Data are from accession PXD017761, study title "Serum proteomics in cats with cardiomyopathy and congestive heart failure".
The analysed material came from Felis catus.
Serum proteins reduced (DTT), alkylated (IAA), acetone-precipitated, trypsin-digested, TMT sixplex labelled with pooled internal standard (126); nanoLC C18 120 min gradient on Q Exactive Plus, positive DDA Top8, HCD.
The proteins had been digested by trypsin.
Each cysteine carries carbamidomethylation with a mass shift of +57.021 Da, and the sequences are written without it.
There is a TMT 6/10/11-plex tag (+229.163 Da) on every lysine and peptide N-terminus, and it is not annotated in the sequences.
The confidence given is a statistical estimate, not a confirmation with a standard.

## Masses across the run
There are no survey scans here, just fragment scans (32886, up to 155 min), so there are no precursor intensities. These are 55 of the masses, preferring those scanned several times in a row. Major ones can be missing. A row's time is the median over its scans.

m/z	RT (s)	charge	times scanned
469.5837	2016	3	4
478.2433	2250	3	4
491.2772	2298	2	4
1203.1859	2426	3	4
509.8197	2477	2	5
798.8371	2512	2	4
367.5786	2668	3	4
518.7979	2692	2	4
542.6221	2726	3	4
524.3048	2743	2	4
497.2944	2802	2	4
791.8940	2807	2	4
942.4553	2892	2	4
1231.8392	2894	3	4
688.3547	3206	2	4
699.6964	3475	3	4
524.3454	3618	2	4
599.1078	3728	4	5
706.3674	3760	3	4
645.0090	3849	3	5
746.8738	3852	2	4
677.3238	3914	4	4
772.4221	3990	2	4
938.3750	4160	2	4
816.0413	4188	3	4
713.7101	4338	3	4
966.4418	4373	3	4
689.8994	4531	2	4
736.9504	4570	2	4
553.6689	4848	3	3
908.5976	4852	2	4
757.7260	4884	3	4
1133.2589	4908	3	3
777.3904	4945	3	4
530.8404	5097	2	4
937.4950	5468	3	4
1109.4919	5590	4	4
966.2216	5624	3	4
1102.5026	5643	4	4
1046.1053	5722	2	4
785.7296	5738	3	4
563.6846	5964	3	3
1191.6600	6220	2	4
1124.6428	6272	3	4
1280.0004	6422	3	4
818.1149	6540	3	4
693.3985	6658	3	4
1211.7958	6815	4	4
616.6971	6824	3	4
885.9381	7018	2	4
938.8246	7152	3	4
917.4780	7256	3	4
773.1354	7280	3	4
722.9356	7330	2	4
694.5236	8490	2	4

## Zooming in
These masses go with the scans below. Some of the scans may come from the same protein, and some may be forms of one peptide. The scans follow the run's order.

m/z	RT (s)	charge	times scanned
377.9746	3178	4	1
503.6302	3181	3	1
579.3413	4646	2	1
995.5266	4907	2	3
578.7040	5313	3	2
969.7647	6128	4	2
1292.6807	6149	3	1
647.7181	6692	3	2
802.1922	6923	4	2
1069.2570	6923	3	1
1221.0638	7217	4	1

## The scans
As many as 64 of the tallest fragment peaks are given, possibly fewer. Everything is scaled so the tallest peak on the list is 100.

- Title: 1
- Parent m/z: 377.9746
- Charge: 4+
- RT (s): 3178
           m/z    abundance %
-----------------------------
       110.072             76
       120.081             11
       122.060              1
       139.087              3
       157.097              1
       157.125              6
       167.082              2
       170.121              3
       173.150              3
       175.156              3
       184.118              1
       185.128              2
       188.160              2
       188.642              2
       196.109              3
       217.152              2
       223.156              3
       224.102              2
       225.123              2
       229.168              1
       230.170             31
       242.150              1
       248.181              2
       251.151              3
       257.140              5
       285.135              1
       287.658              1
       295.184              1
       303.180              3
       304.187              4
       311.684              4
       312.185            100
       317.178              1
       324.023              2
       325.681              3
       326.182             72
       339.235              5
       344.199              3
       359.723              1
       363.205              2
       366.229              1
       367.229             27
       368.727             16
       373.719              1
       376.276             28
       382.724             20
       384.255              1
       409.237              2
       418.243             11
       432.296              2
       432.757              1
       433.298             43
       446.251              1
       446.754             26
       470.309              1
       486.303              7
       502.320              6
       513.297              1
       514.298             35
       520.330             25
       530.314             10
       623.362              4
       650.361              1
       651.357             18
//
ID: HFHLAGPSGK, confident, 99%
Fragment matches: y1 at 376.276 | y1²⁺ at 188.642 | y2 at 433.298 | y2²⁺ at 217.152 | y3 at 520.330 | b1 at 367.229 | b1²⁺ at 184.118 | b2 at 514.298 | b3 at 651.357 | b3²⁺ at 326.182 | b4²⁺ at 382.724 | b5²⁺ at 418.243 | b6²⁺ at 446.754 | y3-H2O at 502.320 | b3-H2O²⁺ at 317.178 | b5-H2O²⁺ at 409.237 | a1 at 339.235 | a2 at 486.303 | a3 at 623.362 | precursor-NH3⁴⁺ at 373.719 | int LA at 185.128 | int HL-CO at 223.156 | int LAG at 242.150 | int HL at 251.151 | int FH-CO at 257.140 | int FH at 285.135 | immonium H at 110.072 | immonium F at 120.081 | intact tag at 230.170

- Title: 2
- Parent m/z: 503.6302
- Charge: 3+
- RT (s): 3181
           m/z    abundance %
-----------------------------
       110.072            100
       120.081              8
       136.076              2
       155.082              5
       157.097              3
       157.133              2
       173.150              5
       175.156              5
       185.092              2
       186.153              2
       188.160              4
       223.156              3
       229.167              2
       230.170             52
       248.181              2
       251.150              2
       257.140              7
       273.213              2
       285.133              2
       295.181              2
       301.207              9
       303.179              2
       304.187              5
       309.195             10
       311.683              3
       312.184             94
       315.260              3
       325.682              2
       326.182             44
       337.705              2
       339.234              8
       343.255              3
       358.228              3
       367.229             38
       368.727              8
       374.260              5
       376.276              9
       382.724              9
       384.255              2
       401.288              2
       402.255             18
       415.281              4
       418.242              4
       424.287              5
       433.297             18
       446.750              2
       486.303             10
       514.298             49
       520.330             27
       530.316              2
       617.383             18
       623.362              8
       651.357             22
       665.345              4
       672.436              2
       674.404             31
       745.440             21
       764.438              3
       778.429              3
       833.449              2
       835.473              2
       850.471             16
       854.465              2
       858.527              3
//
Same neutral mass as scan 1, at another charge and at about the same time. Shared peaks include that scan's b3, b3²⁺, b4²⁺, b5²⁺, b6²⁺, y1, y2 and y3.
ID: HFHLAGPSGK, confident, 99%
Fragment matches: y1 at 376.276 | y2 at 433.297 | y3 at 520.330 | y4 at 617.383 | y4²⁺ at 309.195 | y5 at 674.404 | y5²⁺ at 337.705 | y6 at 745.440 | y7 at 858.527 | b1 at 367.229 | b2 at 514.298 | b3 at 651.357 | b3²⁺ at 326.182 | b4 at 764.438 | b4²⁺ at 382.724 | b5 at 835.473 | b5²⁺ at 418.242 | b6²⁺ at 446.750 | a1 at 339.234 | a2 at 486.303 | a3 at 623.362 | int GP at 155.082 | int PS-CO at 157.097 | int PS at 185.092 | int HL-CO at 223.156 | int HL at 251.150 | int FH-CO at 257.140 | int FH at 285.133 | immonium H at 110.072 | immonium F at 120.081 | intact tag at 230.170

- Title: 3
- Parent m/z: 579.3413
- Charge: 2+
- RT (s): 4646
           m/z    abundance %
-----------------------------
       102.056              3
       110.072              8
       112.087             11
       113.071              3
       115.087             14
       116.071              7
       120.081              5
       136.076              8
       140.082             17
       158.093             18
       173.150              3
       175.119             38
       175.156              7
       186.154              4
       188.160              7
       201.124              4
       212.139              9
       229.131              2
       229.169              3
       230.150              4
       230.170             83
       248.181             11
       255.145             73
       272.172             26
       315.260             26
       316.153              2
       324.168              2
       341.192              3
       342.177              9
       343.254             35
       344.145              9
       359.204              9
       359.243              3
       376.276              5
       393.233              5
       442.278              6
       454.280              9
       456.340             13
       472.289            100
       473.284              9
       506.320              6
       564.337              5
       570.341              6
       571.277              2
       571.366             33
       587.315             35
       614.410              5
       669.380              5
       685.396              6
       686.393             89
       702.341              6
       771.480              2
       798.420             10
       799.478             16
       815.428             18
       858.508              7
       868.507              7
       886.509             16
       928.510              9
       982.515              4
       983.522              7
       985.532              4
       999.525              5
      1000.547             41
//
ID: ILDDLSPR, confident, 99%
Fragment matches: y1 at 175.119 | y2 at 272.172 | y3 at 359.204 | y4 at 472.289 | y5 at 587.315 | y6 at 702.341 | y7 at 815.428 | b1 at 343.254 | b2 at 456.340 | b3 at 571.366 | b4 at 686.393 | b5 at 799.478 | b6 at 886.509 | y1-NH3 at 158.093 | y2-NH3 at 255.145 | y3-H2O at 341.192 | y3-NH3 at 342.177 | y4-H2O at 454.280 | b6-H2O at 868.507 | a1 at 315.260 | a5 at 771.480 | precursor-H2O²⁺ at 570.341 | int LS at 201.124 | int DLS at 316.153 | int LDD at 344.145 | immonium R-NH3 at 112.087 | intact tag at 230.170

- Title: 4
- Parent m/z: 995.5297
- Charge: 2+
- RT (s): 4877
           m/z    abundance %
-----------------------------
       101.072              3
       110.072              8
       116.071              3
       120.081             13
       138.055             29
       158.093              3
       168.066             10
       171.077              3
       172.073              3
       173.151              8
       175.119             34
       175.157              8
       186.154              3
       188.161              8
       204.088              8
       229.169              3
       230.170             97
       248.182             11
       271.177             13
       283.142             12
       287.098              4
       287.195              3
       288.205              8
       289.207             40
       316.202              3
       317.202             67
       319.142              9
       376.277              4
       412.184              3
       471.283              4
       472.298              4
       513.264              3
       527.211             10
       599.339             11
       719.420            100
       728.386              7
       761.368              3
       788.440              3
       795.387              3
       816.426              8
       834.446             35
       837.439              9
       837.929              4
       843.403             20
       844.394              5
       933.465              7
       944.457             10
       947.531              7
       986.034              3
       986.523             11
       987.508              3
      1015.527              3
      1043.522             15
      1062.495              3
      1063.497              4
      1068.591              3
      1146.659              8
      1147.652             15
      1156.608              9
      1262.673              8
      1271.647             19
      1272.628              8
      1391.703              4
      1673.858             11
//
ID: SPGQEDTVLN[+0.9840]GNFIIR, confident, 99%
Fragment matches: y1 at 175.119 | y2 at 288.205 | y6 at 719.420 | y7 at 834.446 | y8 at 947.531 | y10 at 1147.652 | y11 at 1262.673 | y12 at 1391.703 | y15 at 1673.858 | y15²⁺ at 837.439 | b1 at 317.202 | b3 at 471.283 | b4 at 599.339 | b5 at 728.386 | b6 at 843.403 | b7 at 944.457 | b8 at 1043.522 | b9 at 1156.608 | b10 at 1271.647 | y1-NH3 at 158.093 | y2-NH3 at 271.177 | a1 at 289.207 | a8 at 1015.527 | precursor-H2O²⁺ at 986.523 | int GN at 172.073 | int PGQ at 283.142 | int N[+0.9840]GN at 287.098 | int GNF at 319.142 | int PGQE at 412.184 | int PGQED at 527.211 | immonium Q at 101.072 | immonium F at 120.081 | intact tag at 230.170

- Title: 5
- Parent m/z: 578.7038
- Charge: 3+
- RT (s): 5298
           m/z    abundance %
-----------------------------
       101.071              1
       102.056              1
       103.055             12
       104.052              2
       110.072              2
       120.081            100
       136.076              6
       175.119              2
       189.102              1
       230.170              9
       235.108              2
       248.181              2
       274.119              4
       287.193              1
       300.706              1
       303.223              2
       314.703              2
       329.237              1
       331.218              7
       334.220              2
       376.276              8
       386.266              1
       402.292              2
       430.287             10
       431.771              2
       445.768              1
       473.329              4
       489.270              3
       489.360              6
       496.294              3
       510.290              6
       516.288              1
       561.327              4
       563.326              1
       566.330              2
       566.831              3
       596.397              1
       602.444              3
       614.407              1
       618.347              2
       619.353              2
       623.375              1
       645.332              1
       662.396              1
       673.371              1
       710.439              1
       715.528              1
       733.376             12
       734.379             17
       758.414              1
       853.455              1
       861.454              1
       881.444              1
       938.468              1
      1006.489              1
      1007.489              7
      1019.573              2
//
ID: RLEVYELLLK, probable, 90%
Fragment matches: y1 at 376.276 | y2 at 489.360 | y3 at 602.444 | y4 at 715.528 | b3²⁺ at 314.703 | b5²⁺ at 445.768 | b6 at 1019.573 | b6²⁺ at 510.290 | b7²⁺ at 566.831 | b8²⁺ at 623.375 | b4-NH3 at 710.439 | immonium E at 102.056 | immonium Y at 136.076 | intact tag at 230.170

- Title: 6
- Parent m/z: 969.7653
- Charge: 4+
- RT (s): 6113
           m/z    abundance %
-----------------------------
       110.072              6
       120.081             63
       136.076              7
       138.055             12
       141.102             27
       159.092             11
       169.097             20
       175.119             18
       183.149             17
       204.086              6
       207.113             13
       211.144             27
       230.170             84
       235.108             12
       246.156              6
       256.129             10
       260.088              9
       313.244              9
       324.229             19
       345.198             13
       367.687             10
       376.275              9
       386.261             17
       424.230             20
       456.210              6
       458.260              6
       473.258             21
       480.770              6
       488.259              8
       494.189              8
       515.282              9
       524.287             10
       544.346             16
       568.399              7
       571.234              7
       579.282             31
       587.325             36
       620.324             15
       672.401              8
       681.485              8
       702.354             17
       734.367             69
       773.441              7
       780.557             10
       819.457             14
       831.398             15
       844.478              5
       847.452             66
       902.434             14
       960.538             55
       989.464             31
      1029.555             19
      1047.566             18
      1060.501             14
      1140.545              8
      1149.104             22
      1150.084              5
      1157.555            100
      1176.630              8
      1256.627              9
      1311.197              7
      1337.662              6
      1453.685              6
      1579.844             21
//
ID: DQFNLISFSGDATQWKPLLVPASAEDVNQAR, confident, 99%
Fragment matches: y1 at 175.119 | y2 at 246.156 | y4 at 488.259 | y5 at 587.325 | y6 at 702.354 | y7 at 831.398 | y8 at 902.434 | y9 at 989.464 | y10 at 1060.501 | y11 at 1157.555 | y11²⁺ at 579.282 | y12 at 1256.627 | y15 at 1579.844 | b1 at 345.198 | b2 at 473.258 | b3 at 620.324 | b4 at 734.367 | b5 at 847.452 | b6 at 960.538 | b7 at 1047.566 | b16²⁺ at 1149.104 | b7-H2O at 1029.555 | a5 at 819.457 | int PA-CO at 141.102 | int PA at 169.097 | int PL-CO at 183.149 | int SF-CO at 207.113 | int PL at 211.144 | int SF at 235.108 | int PAS at 256.129 | int SGD at 260.088 | int PLL at 324.229 | int PASAE at 456.210 | int WK at 544.346 | int KPL at 568.399 | int PASAED at 571.234 | int QWK at 672.401 | int KPLL at 681.485 | immonium F at 120.081 | immonium W at 159.092 | intact tag at 230.170

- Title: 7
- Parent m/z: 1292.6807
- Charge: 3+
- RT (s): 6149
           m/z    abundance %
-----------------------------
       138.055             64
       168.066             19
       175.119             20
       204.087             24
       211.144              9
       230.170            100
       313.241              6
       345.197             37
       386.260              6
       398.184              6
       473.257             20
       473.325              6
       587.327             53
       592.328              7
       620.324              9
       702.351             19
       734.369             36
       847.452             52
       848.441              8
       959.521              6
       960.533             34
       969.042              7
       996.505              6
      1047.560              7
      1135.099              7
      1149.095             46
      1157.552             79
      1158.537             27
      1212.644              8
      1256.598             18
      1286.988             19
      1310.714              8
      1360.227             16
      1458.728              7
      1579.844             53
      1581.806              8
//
The same neutral mass as scan 6, in a different charge state. The peaks in common include that scan's b6, b7, b16²⁺, y1, y5, y6, y11 and y15.
ID: DQFNLISFSGDATQWKPLLVPASAEDVNQAR, probable, 90%
Fragment matches: y1 at 175.119 | y5 at 587.327 | y6 at 702.351 | y11 at 1157.552 | y12 at 1256.598 | y15 at 1579.844 | y16²⁺ at 969.042 | y25²⁺ at 1458.728 | b1 at 345.197 | b2 at 473.257 | b3 at 620.324 | b4 at 734.369 | b5 at 847.452 | b6 at 960.533 | b7 at 1047.560 | b16²⁺ at 1149.095 | b19²⁺ at 1310.714 | b20²⁺ at 1360.227 | a3 at 592.328 | precursor-NH3³⁺ at 1286.988 | int PL at 211.144 | intact tag at 230.170

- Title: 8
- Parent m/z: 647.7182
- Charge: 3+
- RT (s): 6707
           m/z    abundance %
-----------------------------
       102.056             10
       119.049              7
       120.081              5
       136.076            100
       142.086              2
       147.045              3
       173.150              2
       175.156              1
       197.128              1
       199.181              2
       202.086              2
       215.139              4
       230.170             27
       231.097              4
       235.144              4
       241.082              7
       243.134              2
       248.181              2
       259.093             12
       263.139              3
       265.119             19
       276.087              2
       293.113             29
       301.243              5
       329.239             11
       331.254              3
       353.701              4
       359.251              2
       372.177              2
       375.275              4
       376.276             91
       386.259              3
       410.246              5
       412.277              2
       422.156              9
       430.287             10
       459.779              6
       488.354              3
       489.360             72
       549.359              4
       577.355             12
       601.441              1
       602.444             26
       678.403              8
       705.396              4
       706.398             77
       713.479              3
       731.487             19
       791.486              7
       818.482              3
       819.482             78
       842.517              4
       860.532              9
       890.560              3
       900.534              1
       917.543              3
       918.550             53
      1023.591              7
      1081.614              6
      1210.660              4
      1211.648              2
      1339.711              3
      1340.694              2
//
ID: VTFELVYEELLK, confident, 99%
Fragment matches: y1 at 376.276 | y2 at 489.360 | y3 at 602.444 | y4 at 731.487 | y5 at 860.532 | y6 at 1023.591 | b1 at 329.239 | b2 at 430.287 | b3 at 577.355 | b4 at 706.398 | b5 at 819.482 | b6 at 918.550 | b7 at 1081.614 | b8 at 1210.660 | b9 at 1339.711 | y1-NH3 at 359.251 | y4-H2O at 713.479 | y5-H2O at 842.517 | b2-H2O at 412.277 | b6-H2O at 900.534 | a1 at 301.243 | a3 at 549.359 | a4 at 678.403 | a5 at 791.486 | a6 at 890.560 | int EL-CO at 215.139 | int EE-CO at 231.097 | int VY-CO at 235.144 | int EE-H2O at 241.082 | int EL at 243.134 | int EE at 259.093 | int VY at 263.139 | int YE-CO at 265.119 | int YE at 293.113 | int EEL at 372.177 | int YEE at 422.156 | immonium E at 102.056 | immonium F at 120.081 | immonium Y at 136.076 | intact tag at 230.170

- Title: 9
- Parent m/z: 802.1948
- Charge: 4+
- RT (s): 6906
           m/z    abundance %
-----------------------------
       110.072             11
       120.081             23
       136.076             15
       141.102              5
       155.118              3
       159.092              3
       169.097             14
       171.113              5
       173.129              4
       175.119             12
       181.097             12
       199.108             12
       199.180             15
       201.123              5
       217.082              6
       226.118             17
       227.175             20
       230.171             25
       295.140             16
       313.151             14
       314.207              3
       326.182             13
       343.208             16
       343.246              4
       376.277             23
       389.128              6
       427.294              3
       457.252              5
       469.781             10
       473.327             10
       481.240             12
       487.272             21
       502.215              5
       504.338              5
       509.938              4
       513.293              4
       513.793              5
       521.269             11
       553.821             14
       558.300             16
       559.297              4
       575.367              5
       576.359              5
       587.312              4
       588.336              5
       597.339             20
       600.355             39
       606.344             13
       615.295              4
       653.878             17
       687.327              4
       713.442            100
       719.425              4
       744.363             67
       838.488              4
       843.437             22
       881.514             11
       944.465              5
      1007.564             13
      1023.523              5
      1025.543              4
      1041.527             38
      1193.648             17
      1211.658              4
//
ID: QELLPAGSVSLIILLTDGDPTVGETNPAR, probable, 90%
Fragment matches: y1 at 175.119 | y3 at 343.208 | y4 at 457.252 | y5 at 558.300 | y7 at 744.363 | y8 at 843.437 | y10 at 1041.527 | y10²⁺ at 521.269 | b2 at 487.272 | b3 at 600.355 | b4 at 713.442 | y3-NH3 at 326.182 | y10-H2O at 1023.523 | b8-H2O at 1007.564 | int PA-CO at 141.102 | int PA at 169.097 | int PT-CO at 171.113 | int SL-CO at 173.129 | int PT-H2O at 181.097 | int PT at 199.108 | int LL-CO at 199.180 | int SL at 201.123 | int TD at 217.082 | int PAG at 226.118 | int LL at 227.175 | int TNP-H2O at 295.140 | int TNP at 313.151 | int SLI at 314.207 | int TDGD at 389.128 | int SLII at 427.294 | intact tag at 230.171

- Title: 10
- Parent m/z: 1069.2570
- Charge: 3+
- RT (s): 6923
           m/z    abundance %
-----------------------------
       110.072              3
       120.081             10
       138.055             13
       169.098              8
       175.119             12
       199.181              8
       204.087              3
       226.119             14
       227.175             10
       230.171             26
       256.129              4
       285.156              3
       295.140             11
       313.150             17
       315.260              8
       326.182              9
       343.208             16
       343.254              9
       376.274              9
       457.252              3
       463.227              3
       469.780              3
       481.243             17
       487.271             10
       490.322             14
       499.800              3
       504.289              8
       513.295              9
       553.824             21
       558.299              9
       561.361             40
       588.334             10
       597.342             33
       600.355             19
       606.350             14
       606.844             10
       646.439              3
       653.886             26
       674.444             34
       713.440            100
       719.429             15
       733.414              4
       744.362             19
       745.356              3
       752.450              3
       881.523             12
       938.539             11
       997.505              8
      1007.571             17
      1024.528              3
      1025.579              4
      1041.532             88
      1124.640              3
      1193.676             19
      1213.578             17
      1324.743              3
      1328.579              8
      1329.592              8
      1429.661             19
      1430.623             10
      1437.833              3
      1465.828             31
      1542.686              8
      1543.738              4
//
The same neutral mass as scan 9, at another charge and at about the same time. Recurring here: scan 9's b3, b4, y1, y3, y4, y5, y7 and y10.
ID: QELLPAGSVSLIILLTDGDPTVGETNPAR, confident, 99%
Fragment matches: y1 at 175.119 | y3 at 343.208 | y4 at 457.252 | y5 at 558.299 | y7 at 744.362 | y10 at 1041.532 | y12 at 1213.578 | y14 at 1429.661 | b2 at 487.271 | b3 at 600.355 | b4 at 713.440 | b6 at 881.523 | b8 at 1025.579 | b9 at 1124.640 | y3-NH3 at 326.182 | b8-H2O at 1007.571 | b10-H2O at 1193.676 | int PA at 169.098 | int LL-CO at 199.181 | int PAG at 226.119 | int LL at 227.175 | int TNP-H2O at 295.140 | int TNP at 313.150 | intact tag at 230.171
Probable co-eluting peptide: IFAIPPTFASIFQTK/2 at m/z 1070.14, with y1 at 376.274 | b2 at 490.322 | b3 at 561.361 | b4 at 674.444 | y4 at 752.450 | y11 at 1465.828

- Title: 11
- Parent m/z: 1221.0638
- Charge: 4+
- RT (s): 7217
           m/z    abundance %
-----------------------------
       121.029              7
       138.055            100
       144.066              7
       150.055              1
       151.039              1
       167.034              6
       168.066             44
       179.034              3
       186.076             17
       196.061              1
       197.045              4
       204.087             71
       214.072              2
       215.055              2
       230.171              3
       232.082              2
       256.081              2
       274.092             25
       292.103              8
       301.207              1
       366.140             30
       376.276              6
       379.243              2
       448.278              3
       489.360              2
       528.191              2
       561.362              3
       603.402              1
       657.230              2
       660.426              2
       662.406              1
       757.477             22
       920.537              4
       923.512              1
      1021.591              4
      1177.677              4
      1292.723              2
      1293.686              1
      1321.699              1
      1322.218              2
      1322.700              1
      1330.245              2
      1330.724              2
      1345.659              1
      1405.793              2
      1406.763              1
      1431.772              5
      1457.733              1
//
ID: AFITNFSMIIDGVTYPGNIK with an N-glycan of about 2222 Da, composition not settled, probable, 90%
Fragment matches: y1 at 376.276 | y2 at 489.360 | y3 at 603.402 | y4 at 660.426 | y5 at 757.477 | y5²⁺ at 379.243 | y6 at 920.537 | y7 at 1021.591 | y9 at 1177.677 | y10 at 1292.723 | y11 at 1405.793 | b1 at 301.207 | b2 at 448.278 | b3 at 561.362 | b4 at 662.406 | b6 at 923.512 | oxonium HexNAc fragment at 138.055 | oxonium HexNAc fragment at 144.066 | oxonium HexNAc-2H2O at 168.066 | oxonium HexNAc-H2O at 186.076 | oxonium HexNAc at 204.087 | oxonium NeuAc-H2O at 274.092 | oxonium NeuAc at 292.103 | oxonium HexHexNAc at 366.140 | oxonium Hex2HexNAc at 528.191 | oxonium HexHexNAcNeuAc at 657.230 | Y0²⁺ at 1330.245 | Y1²⁺ at 1431.772 | intact tag at 230.171

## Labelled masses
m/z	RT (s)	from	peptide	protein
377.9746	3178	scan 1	HFHLAGPSGK	a variant or close relative of ITIH4
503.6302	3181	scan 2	HFHLAGPSGK	a variant or close relative of ITIH4
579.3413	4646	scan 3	ILDDLSPR	ITIH4
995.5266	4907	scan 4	SPGQEDTVLN[+0.9840]GNFIIR	ITIH4
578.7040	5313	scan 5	RLEVYELLLK	ITIH4
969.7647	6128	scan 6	DQFNLISFSGDATQWKPLLVPASAEDVNQAR	ITIH4
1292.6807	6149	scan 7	DQFNLISFSGDATQWKPLLVPASAEDVNQAR	ITIH4
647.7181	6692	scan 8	VTFELVYEELLK	ITIH4
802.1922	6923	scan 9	QELLPAGSVSLIILLTDGDPTVGETNPAR	ITIH4
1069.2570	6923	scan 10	QELLPAGSVSLIILLTDGDPTVGETNPAR	ITIH4
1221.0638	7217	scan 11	AFITNFSMIIDGVTYPGNIK, glycosylated (about 2222 Da of glycan, composition uncertain)	ITIH4

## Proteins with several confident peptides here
- Scans 1, 2, 3, 4, 5, 6, 7, 8, 9, 10 and 11: 8 peptides of Inter-alpha-trypsin inhibitor heavy chain 4 (ITIH4, A0ABI7XZM6) or of its close relatives.